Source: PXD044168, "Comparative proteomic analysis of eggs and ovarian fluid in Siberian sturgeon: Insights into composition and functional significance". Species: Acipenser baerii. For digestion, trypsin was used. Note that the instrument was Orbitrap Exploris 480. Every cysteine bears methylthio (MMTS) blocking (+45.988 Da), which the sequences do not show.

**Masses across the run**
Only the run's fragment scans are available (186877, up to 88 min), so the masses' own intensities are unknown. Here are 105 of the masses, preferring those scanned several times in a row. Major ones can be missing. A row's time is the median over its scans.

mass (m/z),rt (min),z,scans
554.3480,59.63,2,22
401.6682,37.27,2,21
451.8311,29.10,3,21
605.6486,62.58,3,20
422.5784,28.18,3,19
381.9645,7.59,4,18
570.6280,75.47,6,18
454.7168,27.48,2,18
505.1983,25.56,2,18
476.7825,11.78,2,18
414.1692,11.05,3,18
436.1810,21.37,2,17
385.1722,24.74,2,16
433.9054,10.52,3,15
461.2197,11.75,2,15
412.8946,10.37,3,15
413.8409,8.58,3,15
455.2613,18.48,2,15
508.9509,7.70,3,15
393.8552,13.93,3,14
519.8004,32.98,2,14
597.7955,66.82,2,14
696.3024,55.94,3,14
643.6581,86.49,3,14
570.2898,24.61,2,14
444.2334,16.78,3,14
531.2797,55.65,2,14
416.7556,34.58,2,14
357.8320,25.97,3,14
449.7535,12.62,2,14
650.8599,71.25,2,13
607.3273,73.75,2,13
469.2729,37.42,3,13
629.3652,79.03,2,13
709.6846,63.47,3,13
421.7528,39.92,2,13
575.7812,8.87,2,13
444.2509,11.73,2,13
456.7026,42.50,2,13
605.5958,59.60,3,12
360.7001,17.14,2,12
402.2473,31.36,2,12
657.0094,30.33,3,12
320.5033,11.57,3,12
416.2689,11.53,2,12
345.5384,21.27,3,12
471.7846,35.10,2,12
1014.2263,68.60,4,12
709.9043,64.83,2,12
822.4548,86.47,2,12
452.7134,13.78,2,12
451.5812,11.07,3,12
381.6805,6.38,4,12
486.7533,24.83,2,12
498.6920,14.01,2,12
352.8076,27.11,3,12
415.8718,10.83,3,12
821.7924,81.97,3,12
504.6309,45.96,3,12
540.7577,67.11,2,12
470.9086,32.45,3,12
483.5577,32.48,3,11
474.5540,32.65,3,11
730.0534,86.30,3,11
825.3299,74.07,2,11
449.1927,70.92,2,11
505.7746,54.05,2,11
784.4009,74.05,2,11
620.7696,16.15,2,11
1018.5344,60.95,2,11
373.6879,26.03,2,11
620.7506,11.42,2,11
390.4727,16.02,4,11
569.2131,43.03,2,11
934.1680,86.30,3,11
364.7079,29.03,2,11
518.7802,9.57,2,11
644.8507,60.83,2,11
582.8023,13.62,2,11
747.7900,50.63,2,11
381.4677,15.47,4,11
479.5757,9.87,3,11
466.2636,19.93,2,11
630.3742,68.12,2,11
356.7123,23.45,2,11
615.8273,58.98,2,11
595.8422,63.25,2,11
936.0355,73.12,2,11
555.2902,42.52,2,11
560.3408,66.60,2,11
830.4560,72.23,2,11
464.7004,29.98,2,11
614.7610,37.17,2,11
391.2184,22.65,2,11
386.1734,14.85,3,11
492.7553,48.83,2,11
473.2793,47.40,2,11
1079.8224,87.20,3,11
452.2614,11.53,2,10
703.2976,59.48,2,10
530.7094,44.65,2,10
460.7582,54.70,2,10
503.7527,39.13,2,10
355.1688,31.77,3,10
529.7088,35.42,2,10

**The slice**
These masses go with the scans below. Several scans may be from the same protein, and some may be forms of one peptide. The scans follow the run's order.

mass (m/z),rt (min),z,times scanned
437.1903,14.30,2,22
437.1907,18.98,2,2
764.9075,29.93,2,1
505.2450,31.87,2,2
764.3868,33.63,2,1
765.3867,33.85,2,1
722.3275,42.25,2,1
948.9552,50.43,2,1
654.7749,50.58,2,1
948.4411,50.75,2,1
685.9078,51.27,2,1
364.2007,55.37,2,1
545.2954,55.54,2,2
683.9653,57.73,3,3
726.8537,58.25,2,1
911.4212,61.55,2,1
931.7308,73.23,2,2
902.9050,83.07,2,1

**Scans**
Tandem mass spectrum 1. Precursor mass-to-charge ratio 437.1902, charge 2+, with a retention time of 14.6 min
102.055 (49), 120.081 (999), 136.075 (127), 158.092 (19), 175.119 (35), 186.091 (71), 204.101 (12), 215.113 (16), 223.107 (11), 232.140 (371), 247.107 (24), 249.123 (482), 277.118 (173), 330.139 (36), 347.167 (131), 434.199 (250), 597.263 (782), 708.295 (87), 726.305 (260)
Best candidate: FEYSDGR [almost certain]
Assignments: 102.055 -> immonium E | 120.081 -> immonium F | 136.075 -> immonium Y | 158.092 -> y1-NH3 | 175.119 -> y1 | 215.113 -> y2-NH3 | 232.140 -> y2 | 249.123 -> a2 | 277.118 -> b2 | 330.139 -> y3-NH3 | 347.167 -> y3 | 434.199 -> y4 | 597.263 -> y5 | 708.295 -> y6-H2O | 726.305 -> y6

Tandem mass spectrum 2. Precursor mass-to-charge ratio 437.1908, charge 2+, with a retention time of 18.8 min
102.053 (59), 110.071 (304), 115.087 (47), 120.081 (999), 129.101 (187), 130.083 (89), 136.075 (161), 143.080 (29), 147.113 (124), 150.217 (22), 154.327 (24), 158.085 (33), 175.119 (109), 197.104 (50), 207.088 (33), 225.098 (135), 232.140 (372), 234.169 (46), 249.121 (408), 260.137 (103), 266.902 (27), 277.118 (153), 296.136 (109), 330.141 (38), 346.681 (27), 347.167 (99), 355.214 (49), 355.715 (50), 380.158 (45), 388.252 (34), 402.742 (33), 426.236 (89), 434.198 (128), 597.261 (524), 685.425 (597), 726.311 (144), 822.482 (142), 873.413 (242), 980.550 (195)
The same precursor as scan 1, but 4 min later. Shared peaks include that scan's b2, y1, y2, y3, y4, y5 and y6.
Best candidate: FEYSDGR [almost certain]
Assignments: 102.053 -> immonium E | 120.081 -> immonium F | 136.075 -> immonium Y | 175.119 -> y1 | 232.140 -> y2 | 249.121 -> a2 | 277.118 -> b2 | 330.141 -> y3-NH3 | 347.167 -> y3 | 434.198 -> y4 | 597.261 -> y5 | 726.311 -> y6

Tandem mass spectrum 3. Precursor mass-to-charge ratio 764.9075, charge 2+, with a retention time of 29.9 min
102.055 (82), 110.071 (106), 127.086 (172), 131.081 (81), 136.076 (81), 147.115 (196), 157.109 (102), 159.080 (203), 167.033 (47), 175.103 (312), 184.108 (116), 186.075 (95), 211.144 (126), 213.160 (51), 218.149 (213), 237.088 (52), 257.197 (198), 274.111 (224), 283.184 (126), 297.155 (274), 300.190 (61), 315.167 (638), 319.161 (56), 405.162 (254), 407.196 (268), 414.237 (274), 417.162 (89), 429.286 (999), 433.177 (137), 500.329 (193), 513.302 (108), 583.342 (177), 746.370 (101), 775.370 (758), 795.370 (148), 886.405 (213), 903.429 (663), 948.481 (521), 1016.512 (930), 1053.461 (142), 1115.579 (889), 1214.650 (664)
Best candidate: NSIVVLQGGEQTQR [highly likely]
Assignments: 102.055 -> immonium E | 157.109 -> y1-H2O | 213.160 -> int IV | 297.155 -> b3-H2O | 300.190 -> int SIV | 315.167 -> b3 | 414.237 -> b4 | 513.302 -> b5 | 775.370 -> y7 | 886.405 -> y8-NH3 | 903.429 -> y8 | 1016.512 -> y9 | 1115.579 -> y10 | 1214.650 -> y11

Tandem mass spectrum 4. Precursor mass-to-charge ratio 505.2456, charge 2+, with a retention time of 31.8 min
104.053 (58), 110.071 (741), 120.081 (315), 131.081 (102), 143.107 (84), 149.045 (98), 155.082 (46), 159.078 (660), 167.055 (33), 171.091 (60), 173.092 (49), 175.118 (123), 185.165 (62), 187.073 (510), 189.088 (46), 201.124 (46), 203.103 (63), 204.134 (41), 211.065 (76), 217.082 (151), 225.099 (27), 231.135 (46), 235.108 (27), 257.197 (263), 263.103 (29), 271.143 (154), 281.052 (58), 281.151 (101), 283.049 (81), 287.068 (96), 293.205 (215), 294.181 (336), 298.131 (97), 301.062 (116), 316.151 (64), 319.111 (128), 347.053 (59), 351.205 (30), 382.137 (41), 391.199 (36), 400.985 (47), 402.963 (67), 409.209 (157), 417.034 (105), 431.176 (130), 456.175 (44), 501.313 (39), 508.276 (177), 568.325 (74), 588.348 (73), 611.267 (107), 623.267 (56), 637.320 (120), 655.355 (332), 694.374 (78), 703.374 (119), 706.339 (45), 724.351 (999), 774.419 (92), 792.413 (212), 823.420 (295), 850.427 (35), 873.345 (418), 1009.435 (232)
Best candidate: DAVSEVDFK [almost certain]
Assignments: 120.081 -> immonium F | 159.078 -> a2 | 187.073 -> b2 | 294.181 -> y2 | 316.151 -> int VSE | 391.199 -> y3-H2O | 409.209 -> y3 | 431.176 -> int SEVD | 508.276 -> y4 | 637.320 -> y5 | 706.339 -> y6-H2O | 724.351 -> y6 | 823.420 -> y7

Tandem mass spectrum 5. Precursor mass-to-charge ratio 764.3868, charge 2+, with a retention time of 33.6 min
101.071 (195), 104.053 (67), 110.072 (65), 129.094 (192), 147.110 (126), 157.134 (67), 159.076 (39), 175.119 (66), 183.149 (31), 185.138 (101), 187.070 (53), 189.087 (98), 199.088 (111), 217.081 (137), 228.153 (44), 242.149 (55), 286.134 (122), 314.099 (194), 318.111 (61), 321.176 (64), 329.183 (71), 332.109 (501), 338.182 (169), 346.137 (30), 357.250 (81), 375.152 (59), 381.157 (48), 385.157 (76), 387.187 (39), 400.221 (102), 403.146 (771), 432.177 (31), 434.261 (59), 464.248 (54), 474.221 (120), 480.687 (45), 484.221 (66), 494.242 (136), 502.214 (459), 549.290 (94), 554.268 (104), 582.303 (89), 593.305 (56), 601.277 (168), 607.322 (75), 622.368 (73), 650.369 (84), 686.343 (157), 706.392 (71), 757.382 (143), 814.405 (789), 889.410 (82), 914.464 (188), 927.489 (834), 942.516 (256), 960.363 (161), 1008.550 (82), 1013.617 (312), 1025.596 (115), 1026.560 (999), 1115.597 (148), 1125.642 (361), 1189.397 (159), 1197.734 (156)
Best candidate: DTDAVVLGAHDLSSK [almost certain]
Assignments: 110.072 -> immonium H | 159.076 -> int DA-CO | 187.070 -> int DA | 189.087 -> a2 | 217.081 -> b2 | 242.149 -> int LGA | 314.099 -> b3-H2O | 321.176 -> y3 | 332.109 -> b3 | 375.152 -> a4 | 387.187 -> int TDAV | 403.146 -> b4 | 434.261 -> y4 | 464.248 -> y9(2+) | 474.221 -> a5 | 502.214 -> b5 | 549.290 -> y5 | 601.277 -> b6 | 686.343 -> y6 | 757.382 -> y7 | 814.405 -> y8 | 927.489 -> y9 | 1008.550 -> y10-H2O | 1026.560 -> y10

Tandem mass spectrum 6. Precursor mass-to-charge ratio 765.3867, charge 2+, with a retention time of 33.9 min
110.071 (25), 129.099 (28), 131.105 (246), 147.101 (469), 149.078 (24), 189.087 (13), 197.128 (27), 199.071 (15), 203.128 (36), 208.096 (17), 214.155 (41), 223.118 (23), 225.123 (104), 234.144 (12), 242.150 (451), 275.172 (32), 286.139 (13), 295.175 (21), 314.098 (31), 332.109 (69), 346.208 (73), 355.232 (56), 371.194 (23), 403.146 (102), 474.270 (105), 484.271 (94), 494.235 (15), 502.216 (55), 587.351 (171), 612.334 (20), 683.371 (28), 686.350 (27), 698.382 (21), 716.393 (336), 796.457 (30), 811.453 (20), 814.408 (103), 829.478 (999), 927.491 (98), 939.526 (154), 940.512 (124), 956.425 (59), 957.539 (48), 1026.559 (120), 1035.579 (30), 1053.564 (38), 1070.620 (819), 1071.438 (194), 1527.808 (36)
Best candidate: DTDAVVLGAHDLSSK via the M+2 peak [highly likely]
Assignments: 110.071 -> immonium H | 189.087 -> a2 | 199.071 -> b2-H2O | 234.144 -> y2 | 314.098 -> b3-H2O | 332.109 -> b3 | 403.146 -> b4 | 502.216 -> b5 | 686.350 -> y6 | 814.408 -> y8 | 927.491 -> y9 | 1026.559 -> y10

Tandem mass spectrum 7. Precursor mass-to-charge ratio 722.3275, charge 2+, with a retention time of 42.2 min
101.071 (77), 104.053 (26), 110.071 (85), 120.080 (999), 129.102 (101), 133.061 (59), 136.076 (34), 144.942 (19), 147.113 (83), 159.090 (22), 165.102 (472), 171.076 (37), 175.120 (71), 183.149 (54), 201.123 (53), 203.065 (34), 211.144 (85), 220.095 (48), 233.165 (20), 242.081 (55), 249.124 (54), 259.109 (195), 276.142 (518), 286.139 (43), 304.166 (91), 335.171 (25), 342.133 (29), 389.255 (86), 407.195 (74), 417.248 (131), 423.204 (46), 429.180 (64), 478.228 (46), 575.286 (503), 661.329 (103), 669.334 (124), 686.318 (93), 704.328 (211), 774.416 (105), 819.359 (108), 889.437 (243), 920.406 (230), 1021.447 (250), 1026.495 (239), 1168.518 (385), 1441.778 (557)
Best candidate: FQFTTDEPAMEK [almost certain]
Assignments: 101.071 -> immonium Q | 104.053 -> immonium M | 120.080 -> immonium F | 129.102 -> y1-H2O | 147.113 -> y1 | 249.124 -> int FT | 259.109 -> b2-NH3 | 407.195 -> y3 | 423.204 -> b3 | 429.180 -> int EPAM | 478.228 -> y4 | 575.286 -> y5 | 686.318 -> y6-H2O | 704.328 -> y6 | 819.359 -> y7 | 920.406 -> y8 | 1021.447 -> y9

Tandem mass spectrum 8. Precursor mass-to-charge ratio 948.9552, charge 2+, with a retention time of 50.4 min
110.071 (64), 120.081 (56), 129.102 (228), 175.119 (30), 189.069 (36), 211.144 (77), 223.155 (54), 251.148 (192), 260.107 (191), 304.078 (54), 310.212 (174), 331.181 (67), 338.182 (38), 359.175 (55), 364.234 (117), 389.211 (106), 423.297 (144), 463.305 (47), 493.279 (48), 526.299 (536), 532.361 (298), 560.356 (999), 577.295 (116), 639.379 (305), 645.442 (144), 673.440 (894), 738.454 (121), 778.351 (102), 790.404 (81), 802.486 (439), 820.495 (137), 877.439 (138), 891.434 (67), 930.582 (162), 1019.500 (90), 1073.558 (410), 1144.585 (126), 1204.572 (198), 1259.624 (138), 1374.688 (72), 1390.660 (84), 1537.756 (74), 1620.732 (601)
Best candidate: FKPCGLGQQLMQEQSR via the M+1 peak [highly likely]
Assignments: 120.081 -> immonium F | 175.119 -> y1 | 778.351 -> y6 | 891.434 -> y7 | 1019.500 -> y8 | 1204.572 -> y10 | 1374.688 -> y12 | 1620.732 -> y14
Looks chimeric with: MGAVFMDAPVSGGVGAASSGK, 2+, precursor 948.45. Ions: 189.069 -> b2 | 260.107 -> b3 | 359.175 -> b4 | 577.295 -> y7 | 790.404 -> y10 | 877.439 -> y11 | 1073.558 -> y13 | 1259.624 -> y15 | 1390.660 -> y16

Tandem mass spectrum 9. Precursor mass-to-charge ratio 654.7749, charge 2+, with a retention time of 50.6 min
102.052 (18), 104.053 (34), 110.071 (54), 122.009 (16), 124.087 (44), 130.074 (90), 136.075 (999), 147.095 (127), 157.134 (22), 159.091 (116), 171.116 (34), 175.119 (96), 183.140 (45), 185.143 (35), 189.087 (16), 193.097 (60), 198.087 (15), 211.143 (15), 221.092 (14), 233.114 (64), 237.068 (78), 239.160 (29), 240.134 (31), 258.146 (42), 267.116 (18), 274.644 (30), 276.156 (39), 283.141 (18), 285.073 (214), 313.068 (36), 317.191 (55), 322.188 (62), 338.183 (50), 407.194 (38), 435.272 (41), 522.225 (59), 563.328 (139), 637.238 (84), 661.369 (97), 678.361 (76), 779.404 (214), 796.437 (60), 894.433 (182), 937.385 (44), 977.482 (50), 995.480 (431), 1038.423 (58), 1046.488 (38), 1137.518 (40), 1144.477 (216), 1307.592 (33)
Best candidate: YCTDTDQLFR via the M+1 peak [almost certain]
Assignments: 136.075 -> immonium Y | 175.119 -> y1 | 285.073 -> a2 | 313.068 -> b2 | 322.188 -> y2 | 435.272 -> y3 | 563.328 -> y4 | 678.361 -> y5 | 779.404 -> y6 | 894.433 -> y7 | 995.480 -> y8 | 1144.477 -> y9

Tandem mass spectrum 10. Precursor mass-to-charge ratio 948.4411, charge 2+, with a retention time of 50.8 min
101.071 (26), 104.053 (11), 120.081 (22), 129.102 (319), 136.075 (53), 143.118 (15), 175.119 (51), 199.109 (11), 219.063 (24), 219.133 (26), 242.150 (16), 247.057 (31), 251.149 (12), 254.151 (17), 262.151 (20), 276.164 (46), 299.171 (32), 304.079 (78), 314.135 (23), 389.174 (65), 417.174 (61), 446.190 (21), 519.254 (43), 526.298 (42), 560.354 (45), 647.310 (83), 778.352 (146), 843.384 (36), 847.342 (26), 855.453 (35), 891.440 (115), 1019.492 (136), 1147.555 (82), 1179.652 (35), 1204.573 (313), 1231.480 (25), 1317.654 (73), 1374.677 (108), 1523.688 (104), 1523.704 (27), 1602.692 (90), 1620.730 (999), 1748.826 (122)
Best candidate: FKPCGLGQQLMQEQSR [highly likely]
Assignments: 101.071 -> immonium Q | 104.053 -> immonium M | 120.081 -> immonium F | 175.119 -> y1 | 219.063 -> int PC-CO | 242.150 -> int QL | 247.057 -> int PC | 262.151 -> y2 | 299.171 -> int LGQ | 304.079 -> int PCG | 519.254 -> y4 | 647.310 -> y5 | 778.352 -> y6 | 891.440 -> y7 | 1019.492 -> y8 | 1147.555 -> y9 | 1204.573 -> y10 | 1317.654 -> y11 | 1374.677 -> y12 | 1523.688 -> y13 | 1620.730 -> y14 | 1748.826 -> y15

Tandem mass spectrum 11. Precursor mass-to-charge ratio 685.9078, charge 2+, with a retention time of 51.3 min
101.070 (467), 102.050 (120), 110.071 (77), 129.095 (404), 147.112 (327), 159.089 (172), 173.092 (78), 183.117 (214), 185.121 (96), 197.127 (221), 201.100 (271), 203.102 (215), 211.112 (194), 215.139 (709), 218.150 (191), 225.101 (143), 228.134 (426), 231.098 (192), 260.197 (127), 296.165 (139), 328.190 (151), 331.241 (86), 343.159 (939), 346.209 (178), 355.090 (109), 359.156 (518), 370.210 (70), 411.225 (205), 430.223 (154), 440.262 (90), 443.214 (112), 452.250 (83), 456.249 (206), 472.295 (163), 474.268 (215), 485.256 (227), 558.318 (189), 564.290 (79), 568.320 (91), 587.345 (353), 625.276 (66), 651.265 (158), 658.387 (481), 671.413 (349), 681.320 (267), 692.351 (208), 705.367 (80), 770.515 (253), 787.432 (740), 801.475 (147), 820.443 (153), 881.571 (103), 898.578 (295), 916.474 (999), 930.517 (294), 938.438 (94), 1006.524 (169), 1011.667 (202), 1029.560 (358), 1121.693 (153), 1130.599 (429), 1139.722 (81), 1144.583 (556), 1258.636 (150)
Best candidate: TEQIQVIQVIAK via the M+1 peak [more likely than not]
Assignments: 101.070 -> immonium Q | 147.112 -> y1 | 203.102 -> a2 | 218.150 -> y2 | 231.098 -> b2 | 359.156 -> b3 | 770.515 -> y7 | 898.578 -> y8 | 1011.667 -> y9 | 1139.722 -> y10

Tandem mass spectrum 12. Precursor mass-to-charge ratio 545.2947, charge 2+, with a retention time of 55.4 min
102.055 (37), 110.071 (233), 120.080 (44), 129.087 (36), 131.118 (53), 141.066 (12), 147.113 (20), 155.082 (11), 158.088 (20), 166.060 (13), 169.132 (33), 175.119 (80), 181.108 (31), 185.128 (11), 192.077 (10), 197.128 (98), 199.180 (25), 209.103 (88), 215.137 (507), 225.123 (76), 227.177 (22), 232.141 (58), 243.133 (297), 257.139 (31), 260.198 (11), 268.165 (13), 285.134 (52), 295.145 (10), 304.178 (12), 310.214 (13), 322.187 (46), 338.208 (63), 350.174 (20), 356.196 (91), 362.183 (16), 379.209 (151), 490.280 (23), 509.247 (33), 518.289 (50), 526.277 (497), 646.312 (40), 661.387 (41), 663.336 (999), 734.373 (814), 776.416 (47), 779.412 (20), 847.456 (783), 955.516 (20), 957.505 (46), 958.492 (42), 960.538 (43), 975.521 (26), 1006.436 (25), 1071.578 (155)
Best candidate: ELLAHFFGR [almost certain]
Assignments: 102.055 -> a1 | 110.071 -> immonium H | 120.080 -> immonium F | 175.119 -> y1 | 181.108 -> int AH-CO | 185.128 -> int LA | 199.180 -> int LL-CO | 209.103 -> int AH | 215.137 -> a2 | 225.123 -> b2-H2O | 227.177 -> int LL | 232.141 -> y2 | 243.133 -> b2 | 257.139 -> int HF-CO | 285.134 -> int HF | 295.145 -> int FF | 322.187 -> int LAH | 338.208 -> b3-H2O | 356.196 -> b6(2+) | 362.183 -> y3-NH3 | 379.209 -> y3 | 509.247 -> y4-NH3 | 526.277 -> y4 | 646.312 -> y5-NH3 | 663.336 -> y5 | 734.373 -> y6 | 847.456 -> y7 | 960.538 -> y8

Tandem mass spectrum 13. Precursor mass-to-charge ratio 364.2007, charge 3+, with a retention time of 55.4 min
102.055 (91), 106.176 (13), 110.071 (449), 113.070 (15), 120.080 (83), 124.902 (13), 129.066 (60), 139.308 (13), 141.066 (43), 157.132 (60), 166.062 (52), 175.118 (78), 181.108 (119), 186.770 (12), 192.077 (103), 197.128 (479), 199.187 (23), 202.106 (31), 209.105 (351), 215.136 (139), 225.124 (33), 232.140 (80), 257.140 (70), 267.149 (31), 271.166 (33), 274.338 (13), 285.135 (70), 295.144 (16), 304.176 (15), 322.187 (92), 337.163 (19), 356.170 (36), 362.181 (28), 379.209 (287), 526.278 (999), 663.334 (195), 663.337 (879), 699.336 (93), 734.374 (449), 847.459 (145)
Best candidate: ELLAHFFGR via the M+1 peak [almost certain]
Assignments: 102.055 -> a1 | 110.071 -> immonium H | 120.080 -> immonium F | 175.118 -> y1 | 181.108 -> int AH-CO | 209.105 -> int AH | 225.124 -> b2-H2O | 232.140 -> y2 | 257.140 -> int HF-CO | 267.149 -> int FF-CO | 285.135 -> int HF | 295.144 -> int FF | 322.187 -> int LAH | 356.170 -> int AHF | 362.181 -> y3-NH3 | 379.209 -> y3 | 526.278 -> y4 | 663.337 -> y5 | 734.374 -> y6 | 847.459 -> y7

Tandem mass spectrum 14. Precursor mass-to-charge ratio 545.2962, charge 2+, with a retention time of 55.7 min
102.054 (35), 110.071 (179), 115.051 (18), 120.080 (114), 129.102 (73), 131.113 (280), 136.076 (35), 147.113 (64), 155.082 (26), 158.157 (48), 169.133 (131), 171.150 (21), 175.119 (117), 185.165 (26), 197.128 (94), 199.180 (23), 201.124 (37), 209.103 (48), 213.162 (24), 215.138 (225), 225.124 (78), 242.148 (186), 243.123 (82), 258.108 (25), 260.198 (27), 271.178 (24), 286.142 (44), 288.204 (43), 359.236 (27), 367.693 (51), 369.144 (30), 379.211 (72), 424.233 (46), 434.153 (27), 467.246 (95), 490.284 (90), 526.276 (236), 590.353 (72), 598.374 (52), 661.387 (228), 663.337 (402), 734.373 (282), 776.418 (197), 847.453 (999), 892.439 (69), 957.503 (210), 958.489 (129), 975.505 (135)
The same precursor as scan 12 and at about the same time. Shared peaks include that scan's y1, y3, y4, y5, y6 and y7.
Best candidate: ELLAHFFGR [almost certain]
Assignments: 102.054 -> a1 | 110.071 -> immonium H | 120.080 -> immonium F | 175.119 -> y1 | 209.103 -> int AH | 215.138 -> a2 | 225.124 -> b2-H2O | 367.693 -> y6(2+) | 379.211 -> y3 | 424.233 -> y7(2+) | 526.276 -> y4 | 663.337 -> y5 | 734.373 -> y6 | 847.453 -> y7

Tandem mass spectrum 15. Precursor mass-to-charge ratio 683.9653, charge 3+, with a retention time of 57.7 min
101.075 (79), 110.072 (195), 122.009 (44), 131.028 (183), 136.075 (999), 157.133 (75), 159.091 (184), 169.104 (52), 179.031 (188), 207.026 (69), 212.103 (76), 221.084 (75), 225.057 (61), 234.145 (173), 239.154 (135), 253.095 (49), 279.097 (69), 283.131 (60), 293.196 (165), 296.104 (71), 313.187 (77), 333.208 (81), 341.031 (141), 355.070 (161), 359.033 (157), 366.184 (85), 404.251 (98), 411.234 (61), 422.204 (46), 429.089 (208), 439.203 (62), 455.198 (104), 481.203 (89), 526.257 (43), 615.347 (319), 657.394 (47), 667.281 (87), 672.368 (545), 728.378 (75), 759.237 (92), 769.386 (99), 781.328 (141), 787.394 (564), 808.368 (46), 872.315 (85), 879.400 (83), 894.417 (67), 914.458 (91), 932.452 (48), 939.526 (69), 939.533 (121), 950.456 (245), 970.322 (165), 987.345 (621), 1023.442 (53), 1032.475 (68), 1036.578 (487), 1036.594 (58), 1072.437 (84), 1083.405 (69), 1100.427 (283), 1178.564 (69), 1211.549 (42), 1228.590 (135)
Best candidate: GCNWDHLDIYDGPNAVSK [almost certain]
Assignments: 110.072 -> immonium H | 136.075 -> immonium Y | 159.091 -> immonium W | 179.031 -> a2 | 207.026 -> b2 | 212.103 -> int PN | 234.145 -> y2 | 253.095 -> int DH | 279.097 -> int YD | 404.251 -> y4 | 481.203 -> int DHLD | 615.347 -> y6 | 672.368 -> y7 | 759.237 -> b6 | 769.386 -> y8-H2O | 787.394 -> y8 | 872.315 -> b7 | 932.452 -> y9-H2O | 950.456 -> y9 | 970.322 -> b8-NH3 | 987.345 -> b8 | 1072.437 -> a9 | 1083.405 -> b9-NH3 | 1100.427 -> b9 | 1178.564 -> y11

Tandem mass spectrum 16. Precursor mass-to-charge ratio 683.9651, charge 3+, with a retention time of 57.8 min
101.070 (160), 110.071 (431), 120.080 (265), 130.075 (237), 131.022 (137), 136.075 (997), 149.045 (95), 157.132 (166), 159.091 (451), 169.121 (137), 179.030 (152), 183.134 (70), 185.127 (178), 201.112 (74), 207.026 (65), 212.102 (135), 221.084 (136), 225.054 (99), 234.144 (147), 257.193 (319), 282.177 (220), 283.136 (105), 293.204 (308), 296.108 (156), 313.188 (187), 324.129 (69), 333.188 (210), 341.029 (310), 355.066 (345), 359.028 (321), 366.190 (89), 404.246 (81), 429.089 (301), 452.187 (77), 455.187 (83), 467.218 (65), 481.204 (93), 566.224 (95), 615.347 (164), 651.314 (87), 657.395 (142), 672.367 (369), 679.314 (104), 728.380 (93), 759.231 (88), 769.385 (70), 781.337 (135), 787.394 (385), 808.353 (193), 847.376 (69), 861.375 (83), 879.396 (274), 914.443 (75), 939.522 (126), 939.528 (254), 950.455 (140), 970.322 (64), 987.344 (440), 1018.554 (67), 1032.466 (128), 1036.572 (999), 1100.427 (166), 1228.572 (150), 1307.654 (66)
Same precursor as scan 15 and at about the same time. The peaks in common include that scan's b8, b9, y2, y4, y6, y7, y8 and y9.
Best candidate: GCNWDHLDIYDGPNAVSK [almost certain]
Assignments: 110.071 -> immonium H | 136.075 -> immonium Y | 159.091 -> immonium W | 179.030 -> a2 | 207.026 -> b2 | 234.144 -> y2 | 404.246 -> y4 | 467.218 -> y9-NH3(2+) | 481.204 -> int DHLD | 615.347 -> y6 | 672.367 -> y7 | 759.231 -> b6 | 769.385 -> y8-H2O | 787.394 -> y8 | 950.455 -> y9 | 970.322 -> b8-NH3 | 987.344 -> b8 | 1100.427 -> b9

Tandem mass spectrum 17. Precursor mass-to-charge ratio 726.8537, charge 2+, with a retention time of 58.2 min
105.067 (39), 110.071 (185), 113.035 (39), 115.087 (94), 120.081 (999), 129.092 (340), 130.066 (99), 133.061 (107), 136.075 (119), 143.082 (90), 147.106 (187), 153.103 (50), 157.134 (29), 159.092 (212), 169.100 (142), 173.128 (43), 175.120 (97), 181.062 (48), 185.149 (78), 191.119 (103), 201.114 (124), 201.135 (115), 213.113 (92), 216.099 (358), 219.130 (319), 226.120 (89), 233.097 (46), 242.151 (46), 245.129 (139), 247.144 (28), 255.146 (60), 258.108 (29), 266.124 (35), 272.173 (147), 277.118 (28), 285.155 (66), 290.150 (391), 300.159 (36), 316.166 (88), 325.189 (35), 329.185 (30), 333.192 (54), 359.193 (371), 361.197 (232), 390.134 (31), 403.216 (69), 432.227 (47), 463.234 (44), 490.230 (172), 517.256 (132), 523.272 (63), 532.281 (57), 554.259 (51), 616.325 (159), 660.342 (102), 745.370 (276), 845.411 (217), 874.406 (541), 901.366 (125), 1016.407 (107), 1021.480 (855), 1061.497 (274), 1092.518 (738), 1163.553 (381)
Best candidate: AAFAAFEEVNMPR [almost certain]
Assignments: 115.087 -> a2 | 120.081 -> immonium F | 143.082 -> b2 | 175.120 -> y1 | 255.146 -> y2-NH3 | 272.173 -> y2 | 277.118 -> int FE | 290.150 -> b3 | 403.216 -> y3 | 432.227 -> b5 | 517.256 -> y4 | 616.325 -> y5 | 745.370 -> y6 | 874.406 -> y7 | 1021.480 -> y8 | 1092.518 -> y9 | 1163.553 -> y10

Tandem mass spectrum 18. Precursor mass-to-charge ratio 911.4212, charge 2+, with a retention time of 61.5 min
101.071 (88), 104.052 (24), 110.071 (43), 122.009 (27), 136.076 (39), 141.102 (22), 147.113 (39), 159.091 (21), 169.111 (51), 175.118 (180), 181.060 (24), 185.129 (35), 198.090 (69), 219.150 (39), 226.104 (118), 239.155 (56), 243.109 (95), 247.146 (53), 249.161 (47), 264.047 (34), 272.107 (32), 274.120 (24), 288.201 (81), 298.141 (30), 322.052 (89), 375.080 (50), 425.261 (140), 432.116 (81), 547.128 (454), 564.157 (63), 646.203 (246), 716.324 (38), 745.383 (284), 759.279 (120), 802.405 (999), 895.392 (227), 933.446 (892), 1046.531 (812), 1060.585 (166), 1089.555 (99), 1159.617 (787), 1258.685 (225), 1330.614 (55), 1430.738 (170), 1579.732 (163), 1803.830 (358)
Best candidate: QNCGDVLLMGPSGSEIR [almost certain]
Assignments: 101.071 -> a1 | 104.052 -> immonium M | 175.118 -> y1 | 243.109 -> b2 | 264.047 -> int NC | 288.201 -> y2 | 322.052 -> int CGD | 375.080 -> b3-NH3 | 547.128 -> b5-NH3 | 564.157 -> b5 | 646.203 -> b6-NH3 | 745.383 -> y7 | 759.279 -> b7-NH3 | 802.405 -> y8 | 933.446 -> y9 | 1046.531 -> y10 | 1159.617 -> y11 | 1258.685 -> y12 | 1430.738 -> y14 | 1579.732 -> y15

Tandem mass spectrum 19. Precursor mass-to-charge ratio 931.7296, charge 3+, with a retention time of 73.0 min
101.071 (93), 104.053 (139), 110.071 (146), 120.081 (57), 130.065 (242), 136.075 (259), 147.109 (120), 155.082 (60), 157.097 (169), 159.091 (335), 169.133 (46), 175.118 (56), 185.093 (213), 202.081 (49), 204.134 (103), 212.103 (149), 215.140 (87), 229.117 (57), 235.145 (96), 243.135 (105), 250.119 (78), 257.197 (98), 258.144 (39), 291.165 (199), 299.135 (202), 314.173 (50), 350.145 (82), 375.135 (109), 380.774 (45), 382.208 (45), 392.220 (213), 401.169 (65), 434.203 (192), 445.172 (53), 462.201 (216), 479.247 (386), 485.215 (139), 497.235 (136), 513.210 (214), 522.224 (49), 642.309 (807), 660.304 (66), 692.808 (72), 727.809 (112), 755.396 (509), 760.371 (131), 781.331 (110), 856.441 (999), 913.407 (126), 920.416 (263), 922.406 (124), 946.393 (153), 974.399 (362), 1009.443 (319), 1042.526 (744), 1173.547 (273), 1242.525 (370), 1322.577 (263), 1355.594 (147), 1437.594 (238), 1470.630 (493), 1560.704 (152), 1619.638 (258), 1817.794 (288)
Best candidate: SPNYPDHYPGNLDCMWTIYSTSGK via the M+1 peak [almost certain]
Assignments: 104.053 -> immonium M | 110.071 -> immonium H | 136.075 -> immonium Y | 155.082 -> int PG | 157.097 -> a2 | 159.091 -> immonium W | 185.093 -> b2 | 204.134 -> y2 | 212.103 -> int PN | 215.140 -> int TI | 229.117 -> int LD | 291.165 -> y3 | 299.135 -> b3 | 350.145 -> int PDH | 382.208 -> int PGNL | 392.220 -> y4 | 434.203 -> a4 | 445.172 -> b4-NH3 | 462.201 -> b4 | 479.247 -> y5 | 497.235 -> int PGNLD | 513.210 -> int YPDH | 642.309 -> y6 | 755.396 -> y7 | 856.441 -> y8 | 974.399 -> b8 | 1042.526 -> y9 | 1173.547 -> y10 | 1242.525 -> b11 | 1322.577 -> y11 | 1355.594 -> b12 | 1437.594 -> y12 | 1470.630 -> b13 | 1619.638 -> b14

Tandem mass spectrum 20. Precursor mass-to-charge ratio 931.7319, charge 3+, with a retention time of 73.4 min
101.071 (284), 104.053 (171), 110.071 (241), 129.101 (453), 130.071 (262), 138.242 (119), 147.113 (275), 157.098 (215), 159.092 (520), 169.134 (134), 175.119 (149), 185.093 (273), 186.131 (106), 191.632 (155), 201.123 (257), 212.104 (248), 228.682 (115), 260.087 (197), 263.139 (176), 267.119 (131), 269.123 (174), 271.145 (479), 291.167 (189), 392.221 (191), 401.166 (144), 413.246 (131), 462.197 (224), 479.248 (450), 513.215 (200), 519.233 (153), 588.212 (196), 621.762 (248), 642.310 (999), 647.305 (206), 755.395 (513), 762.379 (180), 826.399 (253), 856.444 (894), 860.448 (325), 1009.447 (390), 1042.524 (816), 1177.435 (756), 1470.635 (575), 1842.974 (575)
Best candidate: SPNYPDHYPGNLDCMWTIYSTSGK via the M+1 peak [almost certain]
Assignments: 104.053 -> immonium M | 110.071 -> immonium H | 129.101 -> y1-H2O | 147.113 -> y1 | 157.098 -> a2 | 159.092 -> immonium W | 185.093 -> b2 | 212.104 -> int PN | 269.123 -> int PGN | 291.167 -> y3 | 462.197 -> b4 | 479.248 -> y5 | 621.762 -> b11(2+) | 642.310 -> y6 | 755.395 -> y7 | 856.444 -> y8 | 1042.524 -> y9 | 1470.635 -> b13

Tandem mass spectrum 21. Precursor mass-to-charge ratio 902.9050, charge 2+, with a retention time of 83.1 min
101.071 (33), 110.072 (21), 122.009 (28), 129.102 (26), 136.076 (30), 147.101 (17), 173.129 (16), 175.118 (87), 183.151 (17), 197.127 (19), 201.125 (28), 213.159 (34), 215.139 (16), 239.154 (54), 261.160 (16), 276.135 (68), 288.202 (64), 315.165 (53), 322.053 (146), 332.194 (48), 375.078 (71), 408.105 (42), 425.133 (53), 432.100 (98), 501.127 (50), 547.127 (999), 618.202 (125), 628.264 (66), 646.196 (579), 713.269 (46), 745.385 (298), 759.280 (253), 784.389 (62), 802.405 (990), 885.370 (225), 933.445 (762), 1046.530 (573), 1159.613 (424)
Relative to scan 18, the neutral mass is about 17.03 Da lighter. The peaks in common include that scan's y1, y2, y7, y8, y9, y10 and y11. Shifted by that mass: scan 18's b5 to 547.127.
Best candidate: (pyro)-QNCGDVLLMGPSGSEIR [almost certain]
Assignments: 101.071 -> immonium Q | 175.118 -> y1 | 213.159 -> int VL | 288.202 -> y2 | 322.053 -> int CGD | 375.078 -> b3 | 432.100 -> b4 | 547.127 -> b5 | 618.202 -> a6 | 646.196 -> b6 | 745.385 -> y7 | 759.280 -> b7 | 784.389 -> y8-H2O | 802.405 -> y8 | 933.445 -> y9 | 1046.530 -> y10 | 1159.613 -> y11

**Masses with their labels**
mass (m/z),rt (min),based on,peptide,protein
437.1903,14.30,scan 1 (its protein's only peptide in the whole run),FEYSDGR,Cytochrome P450 2J2 (A0A444U9S6) (rests on one peptide)
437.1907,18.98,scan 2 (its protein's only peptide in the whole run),FEYSDGR,Cytochrome P450 2J2 (A0A444U9S6) (rests on one peptide)
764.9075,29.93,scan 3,NSIVVLQGGEQTQR,Xaa-Pro dipeptidase (A0A444UBI7)
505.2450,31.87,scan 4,DAVSEVDFK,Ovochymase-2 (A0A444UM21)
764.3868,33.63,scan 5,DTDAVVLGAHDLSSK,Ovochymase-2 (A0A444UM21)
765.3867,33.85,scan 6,DTDAVVLGAHDLSSK via the M+2 peak,Ovochymase-2 (A0A444UM21)
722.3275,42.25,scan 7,FQFTTDEPAMEK,Ovochymase-2 (A0A444UM21)
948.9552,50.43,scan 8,FKPCGLGQQLMQEQSR via the M+1 peak,Ovochymase-2 (A0A444UM21)
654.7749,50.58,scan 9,YCTDTDQLFR via the M+1 peak,Xaa-Pro dipeptidase (A0A444UBI7)
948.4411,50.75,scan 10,FKPCGLGQQLMQEQSR,Ovochymase-2 (A0A444UM21)
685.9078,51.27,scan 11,TEQIQVIQVIAK via the M+1 peak (uncertain),"Ovochymase-2 (A0A444UM21), if the peptide is right"
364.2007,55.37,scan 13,ELLAHFFGR via the M+1 peak,Ovochymase-2 (A0A444UM21)
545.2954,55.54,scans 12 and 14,ELLAHFFGR,Ovochymase-2 (A0A444UM21)
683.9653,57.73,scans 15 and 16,GCNWDHLDIYDGPNAVSK,Ovochymase-2 (A0A444UM21)
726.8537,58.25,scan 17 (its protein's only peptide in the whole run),AAFAAFEEVNMPR,Coiled-coil domain-containing protein 124 (A0A662YPI3) (rests on one peptide)
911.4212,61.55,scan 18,QNCGDVLLMGPSGSEIR,Ovochymase-2 (A0A444UM21)
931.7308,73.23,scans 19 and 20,SPNYPDHYPGNLDCMWTIYSTSGK via the M+1 peak,Ovochymase-2 (A0A444UM21)
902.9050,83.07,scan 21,(pyro)-QNCGDVLLMGPSGSEIR,Ovochymase-2 (A0A444UM21)

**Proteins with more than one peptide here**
- Scans 3 and 9: 2 peptides of Xaa-Pro dipeptidase (EOD39_6115, A0A444UBI7, Acipenser ruthenus). These scans cover residues 24-47 of its 478 residues.
- Scans 4, 5, 6, 7, 8, 10, 12, 13, 14, 15, 16, 18, 19, 20 and 21: 8 peptides of Ovochymase-2 (EOD39_12061, A0A444UM21, Acipenser ruthenus). These scans cover residues 657-668, 686-711, 768-776, 845-868, 884-901, 911-926 and 973-987 of its 1341 residues. Scan 11 may belong here too.